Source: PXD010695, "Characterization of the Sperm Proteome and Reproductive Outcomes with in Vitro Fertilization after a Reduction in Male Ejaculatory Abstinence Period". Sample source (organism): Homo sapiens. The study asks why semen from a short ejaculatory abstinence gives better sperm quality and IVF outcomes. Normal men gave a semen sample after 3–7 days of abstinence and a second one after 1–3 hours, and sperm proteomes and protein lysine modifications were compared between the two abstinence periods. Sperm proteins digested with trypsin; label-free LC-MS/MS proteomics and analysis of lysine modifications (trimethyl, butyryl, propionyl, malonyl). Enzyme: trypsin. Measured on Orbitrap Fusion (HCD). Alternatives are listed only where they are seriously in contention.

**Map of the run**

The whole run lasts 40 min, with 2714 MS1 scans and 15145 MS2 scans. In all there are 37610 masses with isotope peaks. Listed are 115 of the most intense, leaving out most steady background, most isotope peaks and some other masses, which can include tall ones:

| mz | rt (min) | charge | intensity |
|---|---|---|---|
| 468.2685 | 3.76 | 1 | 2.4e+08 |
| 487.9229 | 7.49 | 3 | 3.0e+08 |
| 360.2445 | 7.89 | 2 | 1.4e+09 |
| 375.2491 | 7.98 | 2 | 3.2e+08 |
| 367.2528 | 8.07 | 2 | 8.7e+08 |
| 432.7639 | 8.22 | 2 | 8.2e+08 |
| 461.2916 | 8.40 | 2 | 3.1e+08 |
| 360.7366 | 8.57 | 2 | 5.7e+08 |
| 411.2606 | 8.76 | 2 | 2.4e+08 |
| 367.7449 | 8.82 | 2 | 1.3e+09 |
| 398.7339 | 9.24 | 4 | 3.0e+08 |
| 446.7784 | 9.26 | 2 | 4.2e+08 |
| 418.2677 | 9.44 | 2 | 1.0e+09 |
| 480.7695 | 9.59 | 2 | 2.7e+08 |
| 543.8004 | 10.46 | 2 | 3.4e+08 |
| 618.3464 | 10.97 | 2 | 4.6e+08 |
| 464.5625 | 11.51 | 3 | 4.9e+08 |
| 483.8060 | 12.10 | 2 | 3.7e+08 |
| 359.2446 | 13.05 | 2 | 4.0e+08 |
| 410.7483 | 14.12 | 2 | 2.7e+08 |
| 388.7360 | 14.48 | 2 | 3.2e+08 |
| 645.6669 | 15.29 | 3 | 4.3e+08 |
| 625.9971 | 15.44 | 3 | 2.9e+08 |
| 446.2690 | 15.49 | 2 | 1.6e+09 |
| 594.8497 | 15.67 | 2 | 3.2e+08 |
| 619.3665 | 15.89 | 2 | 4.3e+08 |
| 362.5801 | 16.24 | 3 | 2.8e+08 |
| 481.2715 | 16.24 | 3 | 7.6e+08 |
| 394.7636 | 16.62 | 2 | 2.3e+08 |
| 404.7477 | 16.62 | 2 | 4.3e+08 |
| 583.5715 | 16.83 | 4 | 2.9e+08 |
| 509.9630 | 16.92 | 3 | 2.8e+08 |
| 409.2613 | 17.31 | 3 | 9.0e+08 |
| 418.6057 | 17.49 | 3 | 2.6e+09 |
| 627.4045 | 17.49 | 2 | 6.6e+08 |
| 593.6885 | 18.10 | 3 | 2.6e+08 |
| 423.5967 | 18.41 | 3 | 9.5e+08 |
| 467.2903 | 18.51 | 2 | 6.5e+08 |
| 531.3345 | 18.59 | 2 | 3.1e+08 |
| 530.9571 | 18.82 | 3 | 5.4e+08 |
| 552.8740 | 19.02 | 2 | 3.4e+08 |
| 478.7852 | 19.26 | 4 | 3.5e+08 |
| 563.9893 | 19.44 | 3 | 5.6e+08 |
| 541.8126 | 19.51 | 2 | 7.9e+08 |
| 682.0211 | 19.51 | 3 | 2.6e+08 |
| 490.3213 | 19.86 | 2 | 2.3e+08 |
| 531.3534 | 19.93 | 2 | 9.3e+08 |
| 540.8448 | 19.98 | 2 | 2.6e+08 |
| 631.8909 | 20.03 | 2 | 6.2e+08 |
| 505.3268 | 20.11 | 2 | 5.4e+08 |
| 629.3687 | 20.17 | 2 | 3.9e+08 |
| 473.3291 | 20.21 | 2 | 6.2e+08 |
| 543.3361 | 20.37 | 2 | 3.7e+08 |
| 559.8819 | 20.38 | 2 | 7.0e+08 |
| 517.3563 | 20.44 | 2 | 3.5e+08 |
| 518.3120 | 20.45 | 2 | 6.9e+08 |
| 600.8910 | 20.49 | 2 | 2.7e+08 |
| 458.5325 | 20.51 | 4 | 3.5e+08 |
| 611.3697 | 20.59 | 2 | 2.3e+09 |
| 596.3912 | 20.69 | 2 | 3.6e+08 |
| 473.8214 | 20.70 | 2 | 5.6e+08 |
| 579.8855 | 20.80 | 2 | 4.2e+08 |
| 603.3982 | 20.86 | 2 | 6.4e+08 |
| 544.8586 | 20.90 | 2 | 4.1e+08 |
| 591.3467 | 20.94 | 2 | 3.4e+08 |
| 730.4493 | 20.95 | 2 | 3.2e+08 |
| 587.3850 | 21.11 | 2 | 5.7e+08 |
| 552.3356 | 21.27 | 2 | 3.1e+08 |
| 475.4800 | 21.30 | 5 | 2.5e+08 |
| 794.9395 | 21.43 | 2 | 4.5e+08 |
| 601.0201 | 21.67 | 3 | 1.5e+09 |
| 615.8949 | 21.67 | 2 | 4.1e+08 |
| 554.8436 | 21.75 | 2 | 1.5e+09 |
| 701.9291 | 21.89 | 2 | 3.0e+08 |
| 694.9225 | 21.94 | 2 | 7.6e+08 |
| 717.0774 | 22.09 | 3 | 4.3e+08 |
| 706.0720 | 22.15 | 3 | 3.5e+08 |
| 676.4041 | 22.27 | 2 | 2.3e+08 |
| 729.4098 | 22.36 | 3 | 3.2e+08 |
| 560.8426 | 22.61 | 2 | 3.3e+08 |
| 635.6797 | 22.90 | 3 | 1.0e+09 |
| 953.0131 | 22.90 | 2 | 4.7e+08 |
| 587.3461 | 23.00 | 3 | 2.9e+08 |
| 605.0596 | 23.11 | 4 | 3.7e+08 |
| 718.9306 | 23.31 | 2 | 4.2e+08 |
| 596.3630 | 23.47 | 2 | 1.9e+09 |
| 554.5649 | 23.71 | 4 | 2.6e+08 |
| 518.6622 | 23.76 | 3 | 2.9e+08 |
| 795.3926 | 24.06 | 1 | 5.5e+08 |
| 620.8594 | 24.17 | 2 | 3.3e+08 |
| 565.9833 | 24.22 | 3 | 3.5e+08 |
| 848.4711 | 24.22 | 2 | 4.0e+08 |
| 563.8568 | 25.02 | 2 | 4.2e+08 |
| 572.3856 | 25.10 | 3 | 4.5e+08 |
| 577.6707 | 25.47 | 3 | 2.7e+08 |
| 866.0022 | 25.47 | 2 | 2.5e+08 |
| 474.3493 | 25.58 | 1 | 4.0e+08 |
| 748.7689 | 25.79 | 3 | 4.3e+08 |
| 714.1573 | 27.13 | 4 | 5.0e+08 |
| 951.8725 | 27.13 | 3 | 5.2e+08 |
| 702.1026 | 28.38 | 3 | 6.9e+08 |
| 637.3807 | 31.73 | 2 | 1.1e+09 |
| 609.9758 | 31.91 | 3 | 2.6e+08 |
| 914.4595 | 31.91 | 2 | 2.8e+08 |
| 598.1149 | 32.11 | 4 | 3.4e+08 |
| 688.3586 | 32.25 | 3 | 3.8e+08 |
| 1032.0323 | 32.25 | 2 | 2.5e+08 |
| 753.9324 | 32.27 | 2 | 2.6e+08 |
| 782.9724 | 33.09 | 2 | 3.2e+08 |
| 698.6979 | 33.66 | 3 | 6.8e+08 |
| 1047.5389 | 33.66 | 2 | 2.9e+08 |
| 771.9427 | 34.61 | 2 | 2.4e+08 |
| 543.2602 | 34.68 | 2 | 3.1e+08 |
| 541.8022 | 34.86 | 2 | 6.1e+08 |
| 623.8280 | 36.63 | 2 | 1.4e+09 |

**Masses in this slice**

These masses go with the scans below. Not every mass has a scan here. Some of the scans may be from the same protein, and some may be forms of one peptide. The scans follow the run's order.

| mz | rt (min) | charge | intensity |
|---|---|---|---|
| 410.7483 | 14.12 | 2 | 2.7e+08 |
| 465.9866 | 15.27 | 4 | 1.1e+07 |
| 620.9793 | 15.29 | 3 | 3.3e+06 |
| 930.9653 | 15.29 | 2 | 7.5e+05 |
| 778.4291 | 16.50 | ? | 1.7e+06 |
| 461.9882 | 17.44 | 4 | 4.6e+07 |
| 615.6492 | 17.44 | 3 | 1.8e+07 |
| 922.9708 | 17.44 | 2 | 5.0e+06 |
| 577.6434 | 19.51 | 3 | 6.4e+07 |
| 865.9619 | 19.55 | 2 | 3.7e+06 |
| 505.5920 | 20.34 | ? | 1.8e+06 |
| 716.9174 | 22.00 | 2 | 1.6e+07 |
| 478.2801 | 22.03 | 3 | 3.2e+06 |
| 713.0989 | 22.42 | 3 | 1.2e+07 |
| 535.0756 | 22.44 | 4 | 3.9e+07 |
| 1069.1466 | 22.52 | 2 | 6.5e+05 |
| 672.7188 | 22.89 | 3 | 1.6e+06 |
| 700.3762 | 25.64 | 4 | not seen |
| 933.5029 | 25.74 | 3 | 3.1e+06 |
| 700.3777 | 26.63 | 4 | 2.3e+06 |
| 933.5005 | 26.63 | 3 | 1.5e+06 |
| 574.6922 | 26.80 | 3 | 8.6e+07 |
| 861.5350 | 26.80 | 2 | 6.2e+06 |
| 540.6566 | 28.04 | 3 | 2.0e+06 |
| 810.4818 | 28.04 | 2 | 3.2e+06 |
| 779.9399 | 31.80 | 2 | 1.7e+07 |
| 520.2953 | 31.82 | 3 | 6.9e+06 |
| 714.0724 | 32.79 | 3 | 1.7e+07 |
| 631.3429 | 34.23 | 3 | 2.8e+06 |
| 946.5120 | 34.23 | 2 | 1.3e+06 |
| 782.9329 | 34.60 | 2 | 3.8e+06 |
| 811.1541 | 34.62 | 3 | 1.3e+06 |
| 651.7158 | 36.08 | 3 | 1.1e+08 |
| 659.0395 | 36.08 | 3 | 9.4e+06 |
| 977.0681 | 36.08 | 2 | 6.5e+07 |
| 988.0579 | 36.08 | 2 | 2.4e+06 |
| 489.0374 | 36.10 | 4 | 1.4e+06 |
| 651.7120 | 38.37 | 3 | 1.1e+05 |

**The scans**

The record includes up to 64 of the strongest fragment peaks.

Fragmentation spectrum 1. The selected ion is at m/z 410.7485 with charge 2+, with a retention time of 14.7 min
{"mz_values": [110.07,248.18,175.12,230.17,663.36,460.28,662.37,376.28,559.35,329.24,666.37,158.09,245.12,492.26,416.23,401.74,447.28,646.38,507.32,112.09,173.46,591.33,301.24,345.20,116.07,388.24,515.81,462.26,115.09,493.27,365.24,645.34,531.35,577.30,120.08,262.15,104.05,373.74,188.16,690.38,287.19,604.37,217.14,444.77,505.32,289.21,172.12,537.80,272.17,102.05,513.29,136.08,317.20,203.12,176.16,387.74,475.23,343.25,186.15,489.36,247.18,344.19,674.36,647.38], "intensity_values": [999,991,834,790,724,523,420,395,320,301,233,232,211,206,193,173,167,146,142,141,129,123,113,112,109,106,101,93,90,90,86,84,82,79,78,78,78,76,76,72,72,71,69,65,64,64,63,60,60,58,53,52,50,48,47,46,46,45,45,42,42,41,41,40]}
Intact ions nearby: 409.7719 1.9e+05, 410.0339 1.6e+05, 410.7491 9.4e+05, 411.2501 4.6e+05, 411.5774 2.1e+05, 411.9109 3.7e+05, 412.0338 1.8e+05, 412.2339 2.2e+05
Explained peaks: no ion series assigned
Ranked matches: no reliable match

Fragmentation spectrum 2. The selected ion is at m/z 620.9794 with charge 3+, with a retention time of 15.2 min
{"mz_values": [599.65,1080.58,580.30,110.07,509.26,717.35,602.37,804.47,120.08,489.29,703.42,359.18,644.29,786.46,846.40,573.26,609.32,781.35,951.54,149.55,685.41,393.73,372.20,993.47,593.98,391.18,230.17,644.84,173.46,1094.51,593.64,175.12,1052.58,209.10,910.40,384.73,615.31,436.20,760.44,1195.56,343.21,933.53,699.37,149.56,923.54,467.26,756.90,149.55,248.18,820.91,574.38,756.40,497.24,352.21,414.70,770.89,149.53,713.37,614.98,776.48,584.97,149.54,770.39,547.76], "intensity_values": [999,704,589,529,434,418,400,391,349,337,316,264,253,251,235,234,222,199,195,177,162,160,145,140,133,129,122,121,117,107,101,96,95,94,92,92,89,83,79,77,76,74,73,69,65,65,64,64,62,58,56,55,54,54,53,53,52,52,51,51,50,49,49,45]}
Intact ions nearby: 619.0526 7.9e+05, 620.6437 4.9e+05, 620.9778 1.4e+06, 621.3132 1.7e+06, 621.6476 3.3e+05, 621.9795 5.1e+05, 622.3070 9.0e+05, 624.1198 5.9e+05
Explained peaks:
175.12 y1 +R
436.20 y3 +NM[Oxidation]
573.26 y4 +H
644.29 y5 +A
781.35 y6 +H
391.18 y6^2+
910.40 y7 +E
489.29 b3 +[TMT6plex]-TGT
602.37 b4 +I
703.42 b5 +T
804.47 b6 +T
951.54 b7 +F
1080.58 b8 +E
609.32 b9^2+ +H
644.84 b10^2+ +A
713.37 b11^2+ +H
770.39 b12^2+ +N
372.20 y3-CH4SO
509.26 y4-CH4SO
580.30 y5-CH4SO
717.35 y6-CH4SO
359.18 y6-CH4SO^2+
846.40 y7-CH4SO
993.47 y8-CH4SO
1094.51 y9-CH4SO
1195.56 y10-CH4SO
685.41 b5-H2O
786.46 b6-H2O
933.53 b7-H2O
574.38 a4
923.54 a7
1052.58 a8
599.65 precursor-CH4SO^3+
614.98 precursor-H2O^3+
615.31 precursor-NH3^3+
209.10 int(HA)
110.07 H immonium
120.08 F immonium
230.17 tag ion
770.89 b12^2+ M+1
Ranked matches:
  [TMT6plex]-TGTITTFEHAHNM[Oxidation]R (very strong)

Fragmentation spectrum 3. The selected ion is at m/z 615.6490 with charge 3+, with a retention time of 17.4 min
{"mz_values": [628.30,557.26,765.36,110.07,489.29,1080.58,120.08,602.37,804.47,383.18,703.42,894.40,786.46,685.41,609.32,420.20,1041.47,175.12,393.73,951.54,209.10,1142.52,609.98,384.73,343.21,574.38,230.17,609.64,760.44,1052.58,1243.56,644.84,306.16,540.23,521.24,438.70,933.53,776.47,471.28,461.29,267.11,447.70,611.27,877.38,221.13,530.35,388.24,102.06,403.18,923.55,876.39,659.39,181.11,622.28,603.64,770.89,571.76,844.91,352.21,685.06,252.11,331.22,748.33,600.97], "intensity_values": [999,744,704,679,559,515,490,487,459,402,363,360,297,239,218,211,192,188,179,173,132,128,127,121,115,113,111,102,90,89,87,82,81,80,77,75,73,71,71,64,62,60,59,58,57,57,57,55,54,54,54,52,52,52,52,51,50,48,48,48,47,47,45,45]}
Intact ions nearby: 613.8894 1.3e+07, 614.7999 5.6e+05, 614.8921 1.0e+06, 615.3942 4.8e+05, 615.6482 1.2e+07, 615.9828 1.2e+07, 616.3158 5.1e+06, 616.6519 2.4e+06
Relative to scan 2, the neutral mass is about 15.99 Da lighter. The peaks in common include that scan's b4, b5, b6, b7, b8, b9^2+, b10^2+ and y1. Shifted by that mass, divided by the ion's charge: that scan's y3 to 420.20, y4 to 557.26, y5 to 628.30, y6 to 765.36, y6^2+ to 383.18.
Explained peaks:
175.12 y1 +R
306.16 y2 +M
420.20 y3 +N
557.26 y4 +H
628.30 y5 +A
765.36 y6 +H
383.18 y6^2+
894.40 y7 +E
447.70 y7^2+
1041.47 y8 +F
521.24 y8^2+
1142.52 y9 +T
571.76 y9^2+
1243.56 y10 +T
622.28 y10^2+
331.22 b1 +[TMT6plex]-T
388.24 b2 +G
489.29 b3 +T
602.37 b4 +I
703.42 b5 +T
804.47 b6 +T
951.54 b7 +F
1080.58 b8 +E
609.32 b9^2+ +H
644.84 b10^2+ +A
403.18 y3-NH3
540.23 y4-NH3
611.27 y5-NH3
748.33 y6-NH3
876.39 y7-H2O
877.38 y7-NH3
438.70 y7-H2O^2+
471.28 b3-H2O
685.41 b5-H2O
786.46 b6-H2O
933.53 b7-H2O
461.29 a3
574.38 a4
776.47 a6
923.55 a7
1052.58 a8
609.64 precursor-H2O^3+
609.98 precursor-NH3^3+
181.11 int(HA-CO)
209.10 int(HA)
252.11 int(HN)
267.11 int(EH)
102.06 E immonium
110.07 H immonium
120.08 F immonium
230.17 tag ion
Ranked matches:
  [TMT6plex]-TGTITTFEHAHNMR (very strong)

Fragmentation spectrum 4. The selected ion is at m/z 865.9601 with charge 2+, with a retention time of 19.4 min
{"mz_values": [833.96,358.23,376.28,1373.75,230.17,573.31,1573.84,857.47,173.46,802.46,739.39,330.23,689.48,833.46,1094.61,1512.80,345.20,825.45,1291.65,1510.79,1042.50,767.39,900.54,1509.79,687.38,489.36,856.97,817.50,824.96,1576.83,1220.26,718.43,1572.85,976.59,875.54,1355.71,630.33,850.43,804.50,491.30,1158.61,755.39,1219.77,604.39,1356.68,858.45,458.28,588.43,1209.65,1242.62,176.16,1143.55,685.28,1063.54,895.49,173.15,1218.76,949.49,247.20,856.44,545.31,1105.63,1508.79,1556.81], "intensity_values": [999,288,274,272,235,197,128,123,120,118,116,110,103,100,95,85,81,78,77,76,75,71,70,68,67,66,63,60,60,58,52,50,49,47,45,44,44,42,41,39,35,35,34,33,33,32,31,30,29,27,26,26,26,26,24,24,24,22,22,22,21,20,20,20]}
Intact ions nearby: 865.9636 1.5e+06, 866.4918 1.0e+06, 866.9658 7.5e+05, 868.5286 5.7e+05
Explained peaks:
376.28 y1 +K[TMT6plex]
491.30 y2 +D
604.39 y3 +L
718.43 y4 +N
817.50 y5 +V
1158.61 y8 +GHM[Oxidation]
345.20 b1 +[TMT6plex]-D
458.28 b2 +I
573.31 b3 +D
630.33 b4 +G
767.39 b5 +H
900.54 y6-CH4SO
1094.61 y8-CH4SO
850.43 b6-CH4SO
949.49 b7-CH4SO
1063.54 b8-CH4SO
1291.65 b10-CH4SO
545.31 a3
739.39 a5
833.96 precursor-CH4SO^2+
230.17 tag ion
Ranked matches:
  [TMT6plex]-DIDGHM[Oxidation]VNLDK[TMT6plex] (very strong)

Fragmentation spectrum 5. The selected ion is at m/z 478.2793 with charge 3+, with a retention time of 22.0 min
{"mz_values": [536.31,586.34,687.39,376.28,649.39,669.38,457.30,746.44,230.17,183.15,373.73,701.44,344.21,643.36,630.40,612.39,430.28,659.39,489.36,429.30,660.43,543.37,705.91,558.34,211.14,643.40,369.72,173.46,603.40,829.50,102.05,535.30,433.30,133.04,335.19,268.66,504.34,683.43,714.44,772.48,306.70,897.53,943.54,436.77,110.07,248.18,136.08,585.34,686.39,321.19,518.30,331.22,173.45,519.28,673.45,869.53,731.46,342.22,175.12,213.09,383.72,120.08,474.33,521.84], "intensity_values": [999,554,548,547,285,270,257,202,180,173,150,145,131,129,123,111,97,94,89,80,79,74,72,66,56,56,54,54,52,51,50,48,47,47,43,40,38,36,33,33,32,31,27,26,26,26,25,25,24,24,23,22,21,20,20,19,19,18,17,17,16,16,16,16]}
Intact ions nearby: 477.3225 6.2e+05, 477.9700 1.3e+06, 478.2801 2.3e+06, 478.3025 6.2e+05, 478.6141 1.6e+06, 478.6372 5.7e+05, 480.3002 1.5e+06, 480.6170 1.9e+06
Explained peaks:
376.28 y1 +K[TMT6plex]
536.31 y2 +C[Carbamidomethyl]
268.66 y2^2+
649.39 y3 +L
746.44 y4 +P
373.73 y4^2+
344.21 b1 +[TMT6plex]-N
457.30 b2 +L
586.34 b3 +E
687.39 b4 +T
897.53 b6 +PL
519.28 y2-NH3
669.38 b4-H2O
429.30 a2
558.34 a3
659.39 a4
869.53 a6
183.15 int(PL-CO)
211.14 int(PL)
102.05 E immonium
133.04 C(cam) immonium
230.17 tag ion
Ranked matches:
  [TMT6plex]-NLETPLC[Carbamidomethyl]K[TMT6plex] (very strong)

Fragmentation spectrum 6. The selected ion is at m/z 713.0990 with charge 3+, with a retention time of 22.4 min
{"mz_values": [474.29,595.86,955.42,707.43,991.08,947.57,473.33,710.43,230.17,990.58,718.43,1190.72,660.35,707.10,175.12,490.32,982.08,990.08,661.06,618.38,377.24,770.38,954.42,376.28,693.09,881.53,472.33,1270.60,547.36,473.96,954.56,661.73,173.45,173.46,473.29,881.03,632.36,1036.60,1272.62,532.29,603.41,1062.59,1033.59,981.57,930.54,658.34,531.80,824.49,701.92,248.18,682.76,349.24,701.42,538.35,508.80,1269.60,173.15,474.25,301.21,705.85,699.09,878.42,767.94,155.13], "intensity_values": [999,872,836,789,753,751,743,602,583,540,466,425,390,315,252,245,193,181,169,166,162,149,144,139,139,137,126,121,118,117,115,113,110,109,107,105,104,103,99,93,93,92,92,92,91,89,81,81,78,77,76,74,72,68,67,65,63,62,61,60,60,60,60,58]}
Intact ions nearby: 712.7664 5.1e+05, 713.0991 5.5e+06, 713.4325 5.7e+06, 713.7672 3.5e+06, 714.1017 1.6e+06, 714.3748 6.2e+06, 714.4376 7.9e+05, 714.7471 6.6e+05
Explained peaks:
175.12 y1 +R
947.57 y6
474.29 y6^2+
1062.59 y7 +N[Deamidated]
531.80 y7^2+
710.43 y8^2+ +K[TMT6plex]
767.94 y9^2+ +D
824.49 y10^2+ +I
881.03 y11^2+ +L
377.24 b1 +[TMT6plex]-F
490.32 b2 +L
603.41 b3 +I
718.43 b4 +D
538.35 b5^2+ +K[TMT6plex]
1190.72 b6 +N[Deamidated]
595.86 b6^2+
930.54 y6-NH3
701.92 y8-NH3^2+
349.24 a1
707.10 precursor-H2O^3+
707.43 precursor-NH3^3+
473.29 int(DK[TMT6plex])
230.17 tag ion
881.53 y11^2+ M+1
Ranked matches:
  [TMT6plex]-FLIDK[TMT6plex]N[Deamidated]GC[Carbamidomethyl]VVK[TMT6plex]R (very strong)

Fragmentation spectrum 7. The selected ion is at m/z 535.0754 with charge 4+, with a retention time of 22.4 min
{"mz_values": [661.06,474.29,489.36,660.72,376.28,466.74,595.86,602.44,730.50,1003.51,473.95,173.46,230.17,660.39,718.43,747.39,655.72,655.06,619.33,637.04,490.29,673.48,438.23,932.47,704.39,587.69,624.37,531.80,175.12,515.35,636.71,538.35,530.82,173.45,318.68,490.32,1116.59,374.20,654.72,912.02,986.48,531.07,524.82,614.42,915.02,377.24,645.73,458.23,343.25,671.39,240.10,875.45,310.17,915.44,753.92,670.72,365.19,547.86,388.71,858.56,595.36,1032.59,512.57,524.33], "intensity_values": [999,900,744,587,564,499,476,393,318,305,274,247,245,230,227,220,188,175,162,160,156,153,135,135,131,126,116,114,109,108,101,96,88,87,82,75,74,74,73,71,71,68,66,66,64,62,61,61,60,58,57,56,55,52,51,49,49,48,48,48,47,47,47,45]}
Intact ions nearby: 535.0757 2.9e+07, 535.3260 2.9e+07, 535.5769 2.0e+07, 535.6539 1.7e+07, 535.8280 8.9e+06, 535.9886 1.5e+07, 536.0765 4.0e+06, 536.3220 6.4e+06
The same neutral mass as scan 6, in a different charge state and at about the same time. Shared peaks include scan 6's b1, b2, b4, b5^2+, b6^2+, y1, y6^2+ and y7^2+.
Explained peaks:
175.12 y1 +R
474.29 y6^2+
531.80 y7^2+ +N[Deamidated]
473.95 y8^3+ +K[TMT6plex]
587.69 y11^3+ +LID
377.24 b1 +[TMT6plex]-F
490.32 b2 +L
718.43 b4 +ID
538.35 b5^2+ +K[TMT6plex]
595.86 b6^2+ +N[Deamidated]
624.37 b7^2+ +G
704.39 b8^2+ +C[Carbamidomethyl]
753.92 b9^2+ +V
655.06 b11^3+ +VK[TMT6plex]
515.35 y2-NH3
614.42 y3-NH3
530.82 precursor-NH3^4+
230.17 tag ion
531.07 precursor-NH3^4+ M+1
Ranked matches:
  [TMT6plex]-FLIDK[TMT6plex]N[Deamidated]GC[Carbamidomethyl]VVK[TMT6plex]R (very strong)

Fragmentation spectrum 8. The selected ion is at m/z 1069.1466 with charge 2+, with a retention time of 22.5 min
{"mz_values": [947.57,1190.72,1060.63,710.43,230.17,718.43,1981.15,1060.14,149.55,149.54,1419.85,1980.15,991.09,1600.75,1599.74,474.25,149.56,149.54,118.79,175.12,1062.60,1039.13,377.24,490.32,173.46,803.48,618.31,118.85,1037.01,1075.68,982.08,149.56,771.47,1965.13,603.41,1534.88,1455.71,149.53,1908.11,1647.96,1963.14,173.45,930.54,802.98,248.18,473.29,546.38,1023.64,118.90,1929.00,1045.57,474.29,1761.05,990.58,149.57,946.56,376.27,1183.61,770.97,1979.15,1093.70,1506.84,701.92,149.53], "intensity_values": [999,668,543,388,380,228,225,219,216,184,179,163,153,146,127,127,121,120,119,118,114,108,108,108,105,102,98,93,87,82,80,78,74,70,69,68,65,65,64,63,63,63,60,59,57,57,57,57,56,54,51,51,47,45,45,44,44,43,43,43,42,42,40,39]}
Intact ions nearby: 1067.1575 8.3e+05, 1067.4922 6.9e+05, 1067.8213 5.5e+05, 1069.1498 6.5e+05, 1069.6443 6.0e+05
Same neutral mass as scan 6, at another charge and at about the same time. The peaks in common include scan 6's b3, b4, b6, y1, y6, y6^2+, y7 and y8^2+.
Explained peaks:
175.12 y1 +R
947.57 y6
474.29 y6^2+
1062.60 y7 +N[Deamidated]
1419.85 y8 +K[TMT6plex]
710.43 y8^2+
1534.88 y9 +D
1647.96 y10 +I
1761.05 y11 +L
377.24 b1 +[TMT6plex]-F
490.32 b2 +L
603.41 b3 +I
718.43 b4 +D
1075.68 b5 +K[TMT6plex]
1190.72 b6 +N[Deamidated]
1506.84 b9 +GC[Carbamidomethyl]V
1963.14 b11 +VK[TMT6plex]
982.08 b11^2+
930.54 y6-NH3
1045.57 y7-NH3
701.92 y8-NH3^2+
1060.14 precursor-H2O^2+
1060.63 precursor-NH3^2+
473.29 int(DK[TMT6plex])
230.17 tag ion
Ranked matches:
  [TMT6plex]-FLIDK[TMT6plex]N[Deamidated]GC[Carbamidomethyl]VVK[TMT6plex]R (very strong)

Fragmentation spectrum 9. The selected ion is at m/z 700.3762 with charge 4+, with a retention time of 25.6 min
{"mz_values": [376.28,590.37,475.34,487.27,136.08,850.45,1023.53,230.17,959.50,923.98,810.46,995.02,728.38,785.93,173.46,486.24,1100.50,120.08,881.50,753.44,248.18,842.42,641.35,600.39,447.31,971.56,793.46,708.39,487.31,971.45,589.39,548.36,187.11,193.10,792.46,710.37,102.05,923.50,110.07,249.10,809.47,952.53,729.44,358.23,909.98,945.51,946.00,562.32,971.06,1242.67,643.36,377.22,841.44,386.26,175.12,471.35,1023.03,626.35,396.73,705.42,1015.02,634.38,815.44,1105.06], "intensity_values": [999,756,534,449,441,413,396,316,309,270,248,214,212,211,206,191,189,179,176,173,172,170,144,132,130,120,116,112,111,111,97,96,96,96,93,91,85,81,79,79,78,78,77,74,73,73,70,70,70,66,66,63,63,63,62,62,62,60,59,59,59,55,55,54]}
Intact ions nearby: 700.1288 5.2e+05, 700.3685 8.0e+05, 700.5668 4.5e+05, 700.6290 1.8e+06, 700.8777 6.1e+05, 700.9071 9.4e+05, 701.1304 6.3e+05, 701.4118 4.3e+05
Explained peaks:
376.28 y1 +K[TMT6plex]
475.34 y2 +V
590.37 y3 +N[Deamidated]
753.44 y4 +Y
377.22 y4^2+
810.46 y5 +G
881.50 y6 +A
952.53 y7 +A
793.46 y10^2+ +K[TMT6plex]EF
358.23 b1 +[TMT6plex]-Q
487.27 b2 +E
641.35 b4 +PG
728.38 b5 +S
842.42 b6 +N
971.45 b7 +E
1100.50 b8 +E
785.93 b10^2+ +IK[TMT6plex]
850.45 b11^2+ +E
923.98 b12^2+ +F
959.50 b13^2+ +A
995.02 b14^2+ +A
1023.53 b15^2+ +G
1105.06 b16^2+ +Y
710.37 b5-H2O
841.44 b11-H2O^2+
1015.02 b15-NH3^2+
471.35 int(IK[TMT6plex])
487.31 int(K[TMT6plex]E)
600.39 int(EIK[TMT6plex])
634.38 int(K[TMT6plex]EF)
705.42 int(K[TMT6plex]EFA)
102.05 E immonium
120.08 F immonium
136.08 Y immonium
230.17 tag ion
Ranked matches:
  [TMT6plex]-QEPGSNEEIK[TMT6plex]EFAAGYN[Deamidated]VK[TMT6plex] (very strong)

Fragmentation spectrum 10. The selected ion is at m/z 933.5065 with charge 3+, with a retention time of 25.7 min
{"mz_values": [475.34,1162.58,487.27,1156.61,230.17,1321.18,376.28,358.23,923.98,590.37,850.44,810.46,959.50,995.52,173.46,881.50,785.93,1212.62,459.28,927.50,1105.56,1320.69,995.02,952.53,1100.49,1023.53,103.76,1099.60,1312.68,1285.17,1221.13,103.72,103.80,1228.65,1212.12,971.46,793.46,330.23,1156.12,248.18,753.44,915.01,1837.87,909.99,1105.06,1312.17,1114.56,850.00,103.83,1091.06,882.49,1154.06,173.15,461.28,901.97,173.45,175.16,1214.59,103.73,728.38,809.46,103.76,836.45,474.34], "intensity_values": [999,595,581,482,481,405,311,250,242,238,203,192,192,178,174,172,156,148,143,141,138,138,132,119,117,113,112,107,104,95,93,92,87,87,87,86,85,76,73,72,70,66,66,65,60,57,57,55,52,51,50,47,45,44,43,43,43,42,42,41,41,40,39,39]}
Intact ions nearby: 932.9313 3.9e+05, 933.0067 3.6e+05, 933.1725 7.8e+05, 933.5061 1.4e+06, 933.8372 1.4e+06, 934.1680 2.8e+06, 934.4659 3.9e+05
Same neutral mass as scan 9, in a different charge state and at about the same time. Shared peaks include that scan's y1, y2, y3, y4, y5, y6, y7 and y10^2+.
Explained peaks:
376.28 y1 +K[TMT6plex]
475.34 y2 +V
590.37 y3 +N[Deamidated]
753.44 y4 +Y
810.46 y5 +G
881.50 y6 +A
952.53 y7 +A
1099.60 y8 +F
1228.65 y9 +E
793.46 y10^2+ +K[TMT6plex]
850.00 y11^2+ +I
1156.61 y17^2+
1221.13 y18^2+ +E
358.23 b1 +[TMT6plex]-Q
487.27 b2 +E
728.38 b5 +PGS
971.46 b7 +NE
785.93 b10^2+ +EIK[TMT6plex]
850.44 b11^2+ +E
923.98 b12^2+ +F
959.50 b13^2+ +A
995.02 b14^2+ +A
1023.53 b15^2+ +G
1105.06 b16^2+ +Y
1162.58 b17^2+ +N[Deamidated]
1212.12 b18^2+ +V
1212.62 y18-NH3^2+
1154.06 b17-NH3^2+
330.23 a1
459.28 a2
927.50 precursor-H2O^3+
230.17 tag ion
995.52 b14^2+ M+1
1105.56 b16^2+ M+1
Ranked matches:
  [TMT6plex]-QEPGSNEEIK[TMT6plex]EFAAGYN[Deamidated]VK[TMT6plex] (strong)

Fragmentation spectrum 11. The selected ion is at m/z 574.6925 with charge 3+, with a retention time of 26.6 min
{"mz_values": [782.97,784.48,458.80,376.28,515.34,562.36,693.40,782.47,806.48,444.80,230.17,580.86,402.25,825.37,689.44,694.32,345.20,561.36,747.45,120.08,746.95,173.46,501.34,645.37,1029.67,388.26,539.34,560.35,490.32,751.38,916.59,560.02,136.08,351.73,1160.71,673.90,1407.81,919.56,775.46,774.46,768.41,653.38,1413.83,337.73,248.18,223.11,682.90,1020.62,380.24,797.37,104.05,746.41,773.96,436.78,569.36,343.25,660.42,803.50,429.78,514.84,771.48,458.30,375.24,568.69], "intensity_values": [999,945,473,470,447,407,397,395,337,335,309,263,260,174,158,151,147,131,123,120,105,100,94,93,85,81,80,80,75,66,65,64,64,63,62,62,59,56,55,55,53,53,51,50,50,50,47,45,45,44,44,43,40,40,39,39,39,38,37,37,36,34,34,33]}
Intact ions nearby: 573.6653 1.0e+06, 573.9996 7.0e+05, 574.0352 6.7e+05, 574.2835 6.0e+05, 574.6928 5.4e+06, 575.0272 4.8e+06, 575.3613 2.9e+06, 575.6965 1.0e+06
Explained peaks:
376.28 y1 +K[TMT6plex]
562.36 y2 +W
693.40 y3 +M
806.48 y4 +I
919.56 y5 +I
1020.62 y6 +T
689.44 y7^2+ +K[TMT6plex]
345.20 b1 +[TMT6plex]-D
351.73 b2^2+ +K[TMT6plex]
803.50 b3 +T
402.25 b3^2+
916.59 b4 +I
458.80 b4^2+
1029.67 b5 +I
515.34 b5^2+
1160.71 b6 +M
580.86 b6^2+
673.90 b7^2+ +W
568.69 precursor-H2O^3+
104.05 M immonium
230.17 tag ion
Ranked matches:
  [TMT6plex]-DK[TMT6plex]TIIMWK[TMT6plex] (very strong)

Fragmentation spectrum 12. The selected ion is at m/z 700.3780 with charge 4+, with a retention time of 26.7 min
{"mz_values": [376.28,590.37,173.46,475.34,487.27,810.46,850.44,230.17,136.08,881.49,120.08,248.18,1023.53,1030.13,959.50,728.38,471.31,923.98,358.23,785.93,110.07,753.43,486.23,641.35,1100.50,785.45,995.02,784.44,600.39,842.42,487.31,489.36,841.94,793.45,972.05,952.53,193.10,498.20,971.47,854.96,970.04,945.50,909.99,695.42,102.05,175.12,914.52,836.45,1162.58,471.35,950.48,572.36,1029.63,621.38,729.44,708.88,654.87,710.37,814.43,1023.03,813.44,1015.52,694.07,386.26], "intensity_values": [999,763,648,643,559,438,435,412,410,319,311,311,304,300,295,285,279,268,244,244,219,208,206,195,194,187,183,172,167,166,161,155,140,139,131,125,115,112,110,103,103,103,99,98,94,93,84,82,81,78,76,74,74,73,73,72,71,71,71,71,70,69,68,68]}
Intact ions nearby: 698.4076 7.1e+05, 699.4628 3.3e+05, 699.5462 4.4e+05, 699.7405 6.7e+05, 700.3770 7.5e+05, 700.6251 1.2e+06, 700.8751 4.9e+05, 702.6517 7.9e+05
Same precursor as scan 9. Recurring here: that scan's y1, y2, y3, y4, y5, y6, y7 and y10^2+.
Explained peaks:
376.28 y1 +K[TMT6plex]
475.34 y2 +V
590.37 y3 +N[Deamidated]
753.43 y4 +Y
810.46 y5 +G
881.49 y6 +A
952.53 y7 +A
793.45 y10^2+ +K[TMT6plex]EF
914.52 y12^2+ +EI
814.43 y18^3+
358.23 b1 +[TMT6plex]-Q
487.27 b2 +E
641.35 b4 +PG
728.38 b5 +S
842.42 b6 +N
971.47 b7 +E
1100.50 b8 +E
785.93 b10^2+ +IK[TMT6plex]
850.44 b11^2+ +E
923.98 b12^2+ +F
959.50 b13^2+ +A
995.02 b14^2+ +A
1023.53 b15^2+ +G
1162.58 b17^2+ +YN[Deamidated]
572.36 y3-H2O
710.37 b5-H2O
841.94 b11-NH3^2+
471.35 int(IK[TMT6plex])
487.31 int(K[TMT6plex]E)
600.39 int(EIK[TMT6plex])
729.44 int(EEIK[TMT6plex])
102.05 E immonium
120.08 F immonium
136.08 Y immonium
230.17 tag ion
Ranked matches:
  [TMT6plex]-QEPGSNEEIK[TMT6plex]EFAAGYN[Deamidated]VK[TMT6plex] (very strong)

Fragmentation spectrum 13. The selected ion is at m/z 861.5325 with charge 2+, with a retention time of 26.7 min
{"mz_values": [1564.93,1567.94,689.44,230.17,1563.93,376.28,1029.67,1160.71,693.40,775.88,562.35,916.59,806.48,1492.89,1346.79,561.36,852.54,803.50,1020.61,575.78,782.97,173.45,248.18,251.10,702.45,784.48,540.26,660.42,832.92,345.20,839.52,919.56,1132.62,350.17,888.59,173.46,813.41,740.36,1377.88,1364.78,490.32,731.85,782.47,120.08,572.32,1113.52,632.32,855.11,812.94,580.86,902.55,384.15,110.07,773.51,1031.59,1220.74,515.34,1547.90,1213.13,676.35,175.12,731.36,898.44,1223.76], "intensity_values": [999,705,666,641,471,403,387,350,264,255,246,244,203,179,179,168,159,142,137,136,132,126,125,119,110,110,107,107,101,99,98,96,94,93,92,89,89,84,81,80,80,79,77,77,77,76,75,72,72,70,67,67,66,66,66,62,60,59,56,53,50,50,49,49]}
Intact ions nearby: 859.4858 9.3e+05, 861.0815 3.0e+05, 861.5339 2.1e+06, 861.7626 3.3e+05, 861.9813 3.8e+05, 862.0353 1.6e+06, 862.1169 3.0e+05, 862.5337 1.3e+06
Same neutral mass as scan 11, in a different charge state and at about the same time. The peaks in common include that scan's b6^2+, y1, y2, y3, y4, y5, y6 and y7^2+.
Explained peaks:
376.28 y1 +K[TMT6plex]
562.35 y2 +W
693.40 y3 +M
806.48 y4 +I
919.56 y5 +I
1020.61 y6 +T
1377.88 y7 +K[TMT6plex]
689.44 y7^2+
345.20 b1 +[TMT6plex]-D
702.45 b2 +K[TMT6plex]
803.50 b3 +T
916.59 b4 +I
1029.67 b5 +I
515.34 b5^2+
1160.71 b6 +M
580.86 b6^2+
1346.79 b7 +W
888.59 a4
852.54 precursor-H2O^2+
230.17 tag ion
Ranked matches:
  [TMT6plex]-DK[TMT6plex]TIIMWK[TMT6plex] (very strong)

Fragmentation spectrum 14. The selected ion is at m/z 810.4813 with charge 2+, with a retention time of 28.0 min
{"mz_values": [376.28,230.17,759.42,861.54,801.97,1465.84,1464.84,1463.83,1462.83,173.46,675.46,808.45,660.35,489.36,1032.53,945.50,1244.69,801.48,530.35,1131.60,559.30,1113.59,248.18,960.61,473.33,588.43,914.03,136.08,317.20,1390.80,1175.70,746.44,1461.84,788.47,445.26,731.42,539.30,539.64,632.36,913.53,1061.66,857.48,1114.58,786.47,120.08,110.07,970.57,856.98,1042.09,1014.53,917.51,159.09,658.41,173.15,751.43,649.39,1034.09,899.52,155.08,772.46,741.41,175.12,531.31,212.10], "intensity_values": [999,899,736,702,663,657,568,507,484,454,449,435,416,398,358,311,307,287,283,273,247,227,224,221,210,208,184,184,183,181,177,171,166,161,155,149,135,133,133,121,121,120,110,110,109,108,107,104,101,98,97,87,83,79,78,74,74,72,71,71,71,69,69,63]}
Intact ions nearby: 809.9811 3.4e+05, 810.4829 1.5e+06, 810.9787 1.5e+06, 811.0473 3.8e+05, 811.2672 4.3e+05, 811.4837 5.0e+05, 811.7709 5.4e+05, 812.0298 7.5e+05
Explained peaks:
376.28 y1 +K[TMT6plex]
489.36 y2 +I
588.43 y3 +V
675.46 y4 +S
861.54 y5 +W
960.61 y6 +V
1061.66 y7 +T
1175.70 y8 +N
317.20 b1 +[TMT6plex]-S
445.26 b2 +Q
559.30 b3 +N
660.35 b4 +T
759.42 b5 +V
945.50 b6 +W
1032.53 b7 +S
1131.60 b8 +V
1244.69 b9 +I
741.41 b5-H2O
1014.53 b7-H2O
1113.59 b8-H2O
1114.58 b8-NH3
531.31 a3
632.36 a4
731.42 a5
917.51 a6
801.48 precursor-H2O^2+
801.97 precursor-NH3^2+
159.09 W immonium
230.17 tag ion
Ranked matches:
  [TMT6plex]-SQNTVWSVIK[TMT6plex] (very strong)

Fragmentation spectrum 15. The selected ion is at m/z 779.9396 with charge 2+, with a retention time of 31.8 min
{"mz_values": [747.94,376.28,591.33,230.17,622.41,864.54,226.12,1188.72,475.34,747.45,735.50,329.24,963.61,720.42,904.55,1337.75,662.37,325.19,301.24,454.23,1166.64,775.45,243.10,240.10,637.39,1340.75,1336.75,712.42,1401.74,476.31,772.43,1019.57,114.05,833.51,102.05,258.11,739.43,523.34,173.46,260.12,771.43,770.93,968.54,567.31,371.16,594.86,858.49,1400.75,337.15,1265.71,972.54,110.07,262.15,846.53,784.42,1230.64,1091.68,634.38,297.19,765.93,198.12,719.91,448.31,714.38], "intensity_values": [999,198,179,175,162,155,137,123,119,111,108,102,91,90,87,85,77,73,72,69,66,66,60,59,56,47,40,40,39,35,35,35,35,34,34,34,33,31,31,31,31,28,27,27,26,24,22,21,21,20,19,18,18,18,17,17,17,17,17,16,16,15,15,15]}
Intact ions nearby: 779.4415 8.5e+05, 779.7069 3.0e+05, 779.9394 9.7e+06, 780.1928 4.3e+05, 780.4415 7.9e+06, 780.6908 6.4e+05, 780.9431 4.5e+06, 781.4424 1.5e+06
Explained peaks:
376.28 y1 +K[TMT6plex]
523.34 y2 +F
637.39 y3 +N
784.42 y4 +M[Oxidation]
968.54 y6 +AI
1230.64 y8 +FD
329.24 b1 +[TMT6plex]-V
476.31 b2 +F
591.33 b3 +D
662.37 b4 +A
775.45 b5 +I
720.42 y4-CH4SO
833.51 y5-CH4SO
904.55 y6-CH4SO
1019.57 y7-CH4SO
1166.64 y8-CH4SO
858.49 b6-CH4SO
972.54 b7-CH4SO
301.24 a1
448.31 a2
634.38 a4
747.94 precursor-CH4SO^2+
770.93 precursor-H2O^2+
771.43 precursor-NH3^2+
230.17 tag ion
Ranked matches:
  [TMT6plex]-VFDAIM[Oxidation]NFK[TMT6plex] (very strong)

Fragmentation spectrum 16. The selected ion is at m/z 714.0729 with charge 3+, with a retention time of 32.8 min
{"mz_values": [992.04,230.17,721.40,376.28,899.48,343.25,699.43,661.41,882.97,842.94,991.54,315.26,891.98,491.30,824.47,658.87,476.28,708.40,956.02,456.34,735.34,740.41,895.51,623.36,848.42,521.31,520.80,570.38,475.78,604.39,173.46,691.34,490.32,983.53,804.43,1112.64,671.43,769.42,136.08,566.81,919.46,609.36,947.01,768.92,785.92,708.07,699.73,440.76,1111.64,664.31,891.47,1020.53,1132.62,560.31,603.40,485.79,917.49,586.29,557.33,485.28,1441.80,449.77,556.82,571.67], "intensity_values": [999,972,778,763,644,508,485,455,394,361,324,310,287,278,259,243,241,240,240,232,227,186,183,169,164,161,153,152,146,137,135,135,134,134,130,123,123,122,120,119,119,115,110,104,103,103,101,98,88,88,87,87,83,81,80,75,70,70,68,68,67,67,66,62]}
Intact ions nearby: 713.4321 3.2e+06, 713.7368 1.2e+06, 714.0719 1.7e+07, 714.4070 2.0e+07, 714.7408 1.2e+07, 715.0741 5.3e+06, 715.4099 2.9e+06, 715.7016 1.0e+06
Explained peaks: no ion series assigned
Ranked matches: not identified

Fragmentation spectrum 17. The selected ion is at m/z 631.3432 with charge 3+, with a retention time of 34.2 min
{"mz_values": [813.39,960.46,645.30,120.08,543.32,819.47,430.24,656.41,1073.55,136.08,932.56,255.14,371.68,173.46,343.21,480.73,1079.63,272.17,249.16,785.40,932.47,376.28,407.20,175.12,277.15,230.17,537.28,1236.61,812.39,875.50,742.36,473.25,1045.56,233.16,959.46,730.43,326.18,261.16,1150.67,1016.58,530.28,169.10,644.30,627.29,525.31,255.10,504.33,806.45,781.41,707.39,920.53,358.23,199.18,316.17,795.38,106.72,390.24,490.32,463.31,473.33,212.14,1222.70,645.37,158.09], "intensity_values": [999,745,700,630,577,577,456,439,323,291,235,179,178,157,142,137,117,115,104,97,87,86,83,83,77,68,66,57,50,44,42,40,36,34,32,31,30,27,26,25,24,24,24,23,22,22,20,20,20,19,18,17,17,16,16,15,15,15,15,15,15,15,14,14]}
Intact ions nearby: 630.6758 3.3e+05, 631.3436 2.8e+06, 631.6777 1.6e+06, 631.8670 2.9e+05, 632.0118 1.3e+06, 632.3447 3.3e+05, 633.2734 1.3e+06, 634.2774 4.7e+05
Explained peaks:
175.12 y1 +R
272.17 y2 +P
343.21 y3 +A
430.24 y4 +S
543.32 y5 +L
656.41 y6 +L
819.47 y7 +Y
932.56 y8 +L
1079.63 y9 +F
1150.67 y10 +A
358.23 b1 +[TMT6plex]-Q
473.25 b2 +D
530.28 b3 +G
645.30 b4 +D
742.36 b5 +P
813.39 b6 +A
960.46 b7 +F
1073.55 b8 +L
1236.61 b9 +Y
158.09 y1-NH3
255.14 y2-NH3
326.18 y3-NH3
525.31 y5-H2O
627.29 b4-H2O
795.38 b6-H2O
785.40 a6
932.47 a7
1045.56 a8
169.10 int(PA)
233.16 int(FL-CO)
249.16 int(LY-CO)
261.16 int(FL)
277.15 int(LY)
316.17 int(PAF)
390.24 int(LYL)
120.08 F immonium
136.08 Y immonium
230.17 tag ion
Ranked matches:
  [TMT6plex]-QDGDPAFLYLLSAPR (very strong)

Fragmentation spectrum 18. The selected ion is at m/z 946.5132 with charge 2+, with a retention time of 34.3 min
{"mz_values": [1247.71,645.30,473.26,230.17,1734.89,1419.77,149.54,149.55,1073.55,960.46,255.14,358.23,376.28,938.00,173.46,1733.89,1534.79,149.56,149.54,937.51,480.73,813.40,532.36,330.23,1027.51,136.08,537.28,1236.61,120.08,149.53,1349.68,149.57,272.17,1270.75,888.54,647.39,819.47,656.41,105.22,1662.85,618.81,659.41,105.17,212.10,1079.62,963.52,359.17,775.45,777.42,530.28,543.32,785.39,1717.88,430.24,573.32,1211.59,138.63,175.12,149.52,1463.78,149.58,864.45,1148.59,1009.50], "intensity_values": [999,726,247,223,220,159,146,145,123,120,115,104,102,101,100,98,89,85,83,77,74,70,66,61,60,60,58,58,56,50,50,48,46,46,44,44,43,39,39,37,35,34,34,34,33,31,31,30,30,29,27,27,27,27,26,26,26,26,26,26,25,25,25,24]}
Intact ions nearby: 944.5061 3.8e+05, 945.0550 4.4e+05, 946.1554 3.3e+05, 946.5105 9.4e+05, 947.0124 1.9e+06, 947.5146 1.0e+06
The same neutral mass as scan 17, in a different charge state and at about the same time. Recurring here: that scan's b9, y1, y2, y4, y5, y6, y7 and y9.
Explained peaks:
175.12 y1 +R
272.17 y2 +P
430.24 y4 +SA
543.32 y5 +L
656.41 y6 +L
819.47 y7 +Y
1079.62 y9 +FL
1247.71 y11 +PA
1419.77 y13 +GD
1534.79 y14 +D
358.23 b1 +[TMT6plex]-Q
473.26 b2 +D
530.28 b3 +G
645.30 b4 +D
813.40 b6 +PA
960.46 b7 +F
1073.55 b8 +L
1236.61 b9 +Y
1349.68 b10 +L
1717.88 b14
255.14 y2-NH3
330.23 a1
785.39 a6
937.51 precursor-H2O^2+
938.00 precursor-NH3^2+
120.08 F immonium
136.08 Y immonium
230.17 tag ion
Ranked matches:
  [TMT6plex]-QDGDPAFLYLLSAPR (very strong)

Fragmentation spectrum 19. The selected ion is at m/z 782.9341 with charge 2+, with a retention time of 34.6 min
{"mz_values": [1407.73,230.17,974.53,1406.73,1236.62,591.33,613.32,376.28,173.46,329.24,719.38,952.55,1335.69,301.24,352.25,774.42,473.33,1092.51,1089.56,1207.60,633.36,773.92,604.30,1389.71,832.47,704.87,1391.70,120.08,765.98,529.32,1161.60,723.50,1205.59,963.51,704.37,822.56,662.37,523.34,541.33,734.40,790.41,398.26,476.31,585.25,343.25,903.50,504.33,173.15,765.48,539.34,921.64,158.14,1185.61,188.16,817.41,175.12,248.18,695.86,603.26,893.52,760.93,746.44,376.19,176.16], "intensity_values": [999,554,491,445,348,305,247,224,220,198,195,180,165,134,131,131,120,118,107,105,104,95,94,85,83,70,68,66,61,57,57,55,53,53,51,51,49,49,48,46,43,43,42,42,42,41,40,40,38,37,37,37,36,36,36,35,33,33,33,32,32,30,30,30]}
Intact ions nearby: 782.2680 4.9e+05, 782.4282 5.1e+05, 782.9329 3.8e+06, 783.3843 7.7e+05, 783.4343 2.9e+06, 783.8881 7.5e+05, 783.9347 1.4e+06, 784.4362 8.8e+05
Explained peaks: no ion series assigned
Ranked matches: none found

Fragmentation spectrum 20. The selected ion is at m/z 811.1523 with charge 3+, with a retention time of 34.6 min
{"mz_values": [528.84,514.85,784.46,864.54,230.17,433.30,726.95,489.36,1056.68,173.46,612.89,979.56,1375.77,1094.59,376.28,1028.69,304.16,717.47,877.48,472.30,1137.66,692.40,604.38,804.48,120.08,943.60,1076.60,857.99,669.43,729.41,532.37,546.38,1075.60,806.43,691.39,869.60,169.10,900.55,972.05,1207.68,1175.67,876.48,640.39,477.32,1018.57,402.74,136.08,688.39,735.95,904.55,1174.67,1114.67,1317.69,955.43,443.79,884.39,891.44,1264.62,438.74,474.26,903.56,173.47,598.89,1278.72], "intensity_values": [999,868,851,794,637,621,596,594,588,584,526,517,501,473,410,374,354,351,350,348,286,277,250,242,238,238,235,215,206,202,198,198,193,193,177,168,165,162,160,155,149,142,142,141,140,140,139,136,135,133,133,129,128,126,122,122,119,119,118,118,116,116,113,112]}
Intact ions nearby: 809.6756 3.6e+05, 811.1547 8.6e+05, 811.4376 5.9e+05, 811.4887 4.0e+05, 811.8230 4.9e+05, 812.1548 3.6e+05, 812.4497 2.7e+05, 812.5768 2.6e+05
Explained peaks:
489.36 y2 +K[TMT6plex]L
604.38 y3 +D
717.47 y4 +L
864.54 y5 +F
979.56 y6 +N[Deamidated]
1094.59 y7 +D
1207.68 y8 +L
1278.72 y9 +A
1375.77 y10 +P
688.39 y10^2+
443.79 b4^2+
943.60 b5 +G
472.30 b5^2+
1056.68 b6 +I
528.84 b6^2+
612.89 b8^2+ +PA
669.43 b9^2+ +L
726.95 b10^2+ +D
784.46 b11^2+ +N[Deamidated]
857.99 b12^2+ +F
972.05 b14^2+ +LD
1028.69 a6
169.10 int(PA)
120.08 F immonium
230.17 tag ion
Ranked matches:
  [TMT6plex]-GLK[TMT6plex]EGIPALDN[Deamidated]FLDK[TMT6plex]L (very strong)

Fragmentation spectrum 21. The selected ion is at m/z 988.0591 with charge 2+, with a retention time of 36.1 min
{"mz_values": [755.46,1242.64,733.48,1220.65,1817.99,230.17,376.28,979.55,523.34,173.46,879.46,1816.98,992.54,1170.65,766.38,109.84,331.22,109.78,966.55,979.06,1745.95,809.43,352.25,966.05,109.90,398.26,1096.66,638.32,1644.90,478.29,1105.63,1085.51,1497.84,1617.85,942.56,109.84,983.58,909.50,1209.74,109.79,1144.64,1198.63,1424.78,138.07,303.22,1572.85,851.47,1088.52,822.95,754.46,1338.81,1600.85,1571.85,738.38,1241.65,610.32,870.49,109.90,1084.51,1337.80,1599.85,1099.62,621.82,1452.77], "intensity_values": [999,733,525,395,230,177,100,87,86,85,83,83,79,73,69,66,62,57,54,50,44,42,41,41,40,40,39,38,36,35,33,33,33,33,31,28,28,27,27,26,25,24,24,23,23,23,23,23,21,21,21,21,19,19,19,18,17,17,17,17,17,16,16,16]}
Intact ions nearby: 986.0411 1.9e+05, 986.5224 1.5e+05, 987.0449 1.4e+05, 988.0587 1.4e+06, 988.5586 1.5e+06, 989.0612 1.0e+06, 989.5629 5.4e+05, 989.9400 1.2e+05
Explained peaks:
376.28 y1 +K[TMT6plex]
523.34 y2 +F
733.48 y4 +PI
870.49 y5 +D[Cation:Na]
983.58 y6 +L
1096.66 y7 +I
1209.74 y8 +L
1337.80 y9 +Q
1497.84 y10 +C[Carbamidomethyl]
1644.90 y11 +F
822.95 y11^2+
331.22 b1 +[TMT6plex]-T
478.29 b2 +F
638.32 b3 +C[Carbamidomethyl]
766.38 b4 +Q
879.46 b5 +L
992.54 b6 +I
1105.63 b7 +L
1242.64 b8 +D[Cation:Na]
1452.77 b10 +PI
1599.85 b11 +F
966.55 y6-NH3
303.22 a1
610.32 a3
738.38 a4
851.47 a5
1424.78 a10
1571.85 a11
979.06 precursor-H2O^2+
979.55 precursor-NH3^2+
230.17 tag ion
1338.81 y9 M+1
1572.85 a11 M+1
1600.85 b11 M+1
Ranked matches:
  [TMT6plex]-TFC[Carbamidomethyl]QLILDPIFK[TMT6plex] with a sodium ion in place of a proton (+21.982 Da); the site is not settled (strong)

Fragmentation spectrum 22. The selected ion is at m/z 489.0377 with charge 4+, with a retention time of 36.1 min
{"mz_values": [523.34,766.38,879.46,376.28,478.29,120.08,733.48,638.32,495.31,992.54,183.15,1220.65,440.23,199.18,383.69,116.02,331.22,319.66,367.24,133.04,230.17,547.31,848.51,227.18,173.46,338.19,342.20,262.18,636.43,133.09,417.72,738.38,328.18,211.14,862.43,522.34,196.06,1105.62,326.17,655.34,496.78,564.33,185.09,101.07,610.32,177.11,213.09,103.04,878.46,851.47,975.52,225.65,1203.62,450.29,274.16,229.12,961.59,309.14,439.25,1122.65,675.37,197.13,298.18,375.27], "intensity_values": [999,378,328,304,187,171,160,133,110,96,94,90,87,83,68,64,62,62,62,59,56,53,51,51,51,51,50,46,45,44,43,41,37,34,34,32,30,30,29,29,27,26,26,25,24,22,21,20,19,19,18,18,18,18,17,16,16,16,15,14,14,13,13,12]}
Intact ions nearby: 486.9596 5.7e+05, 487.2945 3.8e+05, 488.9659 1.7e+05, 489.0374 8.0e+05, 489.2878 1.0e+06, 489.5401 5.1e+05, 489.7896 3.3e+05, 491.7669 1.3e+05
Compared with scan 21, this peptide measures about 21.98 Da lighter. The peaks in common include that scan's b3, b4, b5, b6, b7, y1, y2 and y4. Moved by the same mass: scan 21's b8 to 1220.65, y5 to 848.51, y6 to 961.59.
Explained peaks:
376.28 y1 +K[TMT6plex]
523.34 y2 +F
262.18 y2^2+
636.43 y3 +I
733.48 y4 +P
367.24 y4^2+
848.51 y5 +D
961.59 y6 +L
331.22 b1 +[TMT6plex]-T
478.29 b2 +F
638.32 b3 +C[Carbamidomethyl]
766.38 b4 +Q
879.46 b5 +L
992.54 b6 +I
1105.62 b7 +L
1220.65 b8 +D
862.43 b5-NH3
975.52 b6-NH3
1203.62 b8-NH3
450.29 a2
610.32 a3
738.38 a4
851.47 a5
183.15 int(PI-CO)
185.09 int(DP-CO)
199.18 int(LI-CO)
211.14 int(PI)
213.09 int(DP)
227.18 int(LI)
229.12 int(LD)
326.17 int(LDP)
342.20 int(ILD)
439.25 int(ILDP)
101.07 Q immonium
120.08 F immonium
133.04 C(cam) immonium
230.17 tag ion
Ranked matches:
  [TMT6plex]-TFC[Carbamidomethyl]QLILDPIFK[TMT6plex] (very strong)

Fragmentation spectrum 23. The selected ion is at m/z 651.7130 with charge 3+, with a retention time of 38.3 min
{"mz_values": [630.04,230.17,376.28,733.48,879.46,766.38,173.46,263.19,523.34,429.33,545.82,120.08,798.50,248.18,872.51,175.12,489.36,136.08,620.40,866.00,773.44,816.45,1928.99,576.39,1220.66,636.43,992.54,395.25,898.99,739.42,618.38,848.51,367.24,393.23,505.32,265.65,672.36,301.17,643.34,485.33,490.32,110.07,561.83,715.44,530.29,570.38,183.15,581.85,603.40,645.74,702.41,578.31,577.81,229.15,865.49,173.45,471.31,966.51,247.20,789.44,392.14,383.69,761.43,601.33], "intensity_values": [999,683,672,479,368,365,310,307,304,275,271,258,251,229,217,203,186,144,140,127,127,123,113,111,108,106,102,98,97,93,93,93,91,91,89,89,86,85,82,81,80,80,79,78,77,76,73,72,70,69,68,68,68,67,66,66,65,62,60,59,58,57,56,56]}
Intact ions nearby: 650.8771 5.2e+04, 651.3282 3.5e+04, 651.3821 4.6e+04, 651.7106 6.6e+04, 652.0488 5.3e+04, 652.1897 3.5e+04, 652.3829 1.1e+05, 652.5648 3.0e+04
The same neutral mass as scan 22, in a different charge state, but 2 min later. The peaks in common include scan 22's b6, b8, y1, y2, y3, y4, y4^2+ and y5.
Explained peaks:
376.28 y1 +K[TMT6plex]
523.34 y2 +F
636.43 y3 +I
733.48 y4 +P
367.24 y4^2+
848.51 y5 +D
766.38 b4
879.46 b5 +L
992.54 b6 +I
1220.66 b8 +LD
120.08 F immonium
230.17 tag ion
Ranked matches:
  [TMT6plex]-TFC[Carbamidomethyl]QLILDPIFK[TMT6plex] (very strong)

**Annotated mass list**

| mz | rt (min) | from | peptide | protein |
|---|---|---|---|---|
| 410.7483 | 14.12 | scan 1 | not assigned | - |
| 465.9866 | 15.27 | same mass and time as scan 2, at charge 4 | [TMT6plex]-TGTITTFEHAHNM[Oxidation]R | EEF2 |
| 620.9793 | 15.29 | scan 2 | [TMT6plex]-TGTITTFEHAHNM[Oxidation]R | EEF2 |
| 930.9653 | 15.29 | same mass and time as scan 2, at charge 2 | [TMT6plex]-TGTITTFEHAHNM[Oxidation]R | EEF2 |
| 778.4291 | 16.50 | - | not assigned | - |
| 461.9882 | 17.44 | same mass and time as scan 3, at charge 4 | [TMT6plex]-TGTITTFEHAHNMR | EEF2 |
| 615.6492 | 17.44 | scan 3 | [TMT6plex]-TGTITTFEHAHNMR | EEF2 |
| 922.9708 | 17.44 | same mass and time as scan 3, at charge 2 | [TMT6plex]-TGTITTFEHAHNMR | EEF2 |
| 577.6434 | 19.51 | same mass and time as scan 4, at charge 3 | [TMT6plex]-DIDGHM[Oxidation]VNLDK[TMT6plex] | GPX4 |
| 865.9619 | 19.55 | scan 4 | [TMT6plex]-DIDGHM[Oxidation]VNLDK[TMT6plex] | GPX4 |
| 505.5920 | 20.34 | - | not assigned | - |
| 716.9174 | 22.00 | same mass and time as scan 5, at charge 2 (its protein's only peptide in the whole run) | [TMT6plex]-NLETPLC[Carbamidomethyl]K[TMT6plex] | AK2 (rests on one peptide) |
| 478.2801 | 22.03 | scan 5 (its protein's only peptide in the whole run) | [TMT6plex]-NLETPLC[Carbamidomethyl]K[TMT6plex] | AK2 (rests on one peptide) |
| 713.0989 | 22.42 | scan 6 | [TMT6plex]-FLIDK[TMT6plex]N[Deamidated]GC[Carbamidomethyl]VVK[TMT6plex]R | GPX4 |
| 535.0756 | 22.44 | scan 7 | [TMT6plex]-FLIDK[TMT6plex]N[Deamidated]GC[Carbamidomethyl]VVK[TMT6plex]R | GPX4 |
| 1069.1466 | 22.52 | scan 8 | [TMT6plex]-FLIDK[TMT6plex]N[Deamidated]GC[Carbamidomethyl]VVK[TMT6plex]R | GPX4 |
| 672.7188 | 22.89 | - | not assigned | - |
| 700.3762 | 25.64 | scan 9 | [TMT6plex]-QEPGSNEEIK[TMT6plex]EFAAGYN[Deamidated]VK[TMT6plex] | GPX4 |
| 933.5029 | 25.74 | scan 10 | [TMT6plex]-QEPGSNEEIK[TMT6plex]EFAAGYN[Deamidated]VK[TMT6plex] | GPX4 |
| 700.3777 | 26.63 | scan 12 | [TMT6plex]-QEPGSNEEIK[TMT6plex]EFAAGYN[Deamidated]VK[TMT6plex] | GPX4 |
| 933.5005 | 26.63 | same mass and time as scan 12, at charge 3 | [TMT6plex]-QEPGSNEEIK[TMT6plex]EFAAGYN[Deamidated]VK[TMT6plex] | GPX4 |
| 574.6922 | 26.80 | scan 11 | [TMT6plex]-DK[TMT6plex]TIIMWK[TMT6plex] | RACK1 |
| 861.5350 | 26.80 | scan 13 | [TMT6plex]-DK[TMT6plex]TIIMWK[TMT6plex] | RACK1 |
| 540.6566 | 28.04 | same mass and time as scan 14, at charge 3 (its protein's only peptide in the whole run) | [TMT6plex]-SQNTVWSVIK[TMT6plex] | SLC25A15 (rests on one peptide) |
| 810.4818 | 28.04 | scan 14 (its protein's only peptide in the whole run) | [TMT6plex]-SQNTVWSVIK[TMT6plex] | SLC25A15 (rests on one peptide) |
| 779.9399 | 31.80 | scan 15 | [TMT6plex]-VFDAIM[Oxidation]NFK[TMT6plex] | EEF2 |
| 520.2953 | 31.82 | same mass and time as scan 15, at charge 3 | [TMT6plex]-VFDAIM[Oxidation]NFK[TMT6plex] | EEF2 |
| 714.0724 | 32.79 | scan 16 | not assigned | - |
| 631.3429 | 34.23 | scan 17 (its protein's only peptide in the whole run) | [TMT6plex]-QDGDPAFLYLLSAPR | SHARPIN (rests on one peptide) |
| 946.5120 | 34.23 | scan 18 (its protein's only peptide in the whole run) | [TMT6plex]-QDGDPAFLYLLSAPR | SHARPIN (rests on one peptide) |
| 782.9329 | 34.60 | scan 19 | not assigned | - |
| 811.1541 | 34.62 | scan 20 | [TMT6plex]-GLK[TMT6plex]EGIPALDN[Deamidated]FLDK[TMT6plex]L | EEF2 |
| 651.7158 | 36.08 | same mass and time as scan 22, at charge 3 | [TMT6plex]-TFC[Carbamidomethyl]QLILDPIFK[TMT6plex] | EEF2 |
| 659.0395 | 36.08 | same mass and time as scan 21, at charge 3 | [TMT6plex]-TFC[Carbamidomethyl]QLILDPIFK[TMT6plex] plus a sodium ion in place of a proton (+21.982 Da), site not determined | EEF2 |
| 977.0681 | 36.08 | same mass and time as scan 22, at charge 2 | [TMT6plex]-TFC[Carbamidomethyl]QLILDPIFK[TMT6plex] | EEF2 |
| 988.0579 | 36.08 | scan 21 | [TMT6plex]-TFC[Carbamidomethyl]QLILDPIFK[TMT6plex] with a sodium ion in place of a proton (+21.982 Da) (unlocalised) | EEF2 |
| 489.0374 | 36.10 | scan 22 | [TMT6plex]-TFC[Carbamidomethyl]QLILDPIFK[TMT6plex] | EEF2 |
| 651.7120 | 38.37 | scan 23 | [TMT6plex]-TFC[Carbamidomethyl]QLILDPIFK[TMT6plex] | EEF2 |

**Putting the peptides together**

- Scans 2, 3, 15, 20, 21, 22 and 23: 4 peptides of Elongation factor 2 (EEF2, P13639). These scans cover residues 288-308, 482-495 and 843-858 of its 858 residues.
- Scans 4, 6, 7, 8, 9, 10 and 12: 3 peptides of Phospholipid hydroperoxide glutathione peroxidase GPX4 (GPX4, P36969). These scans cover residues 48-58, 108-126 and 168-179 of its 197 residues.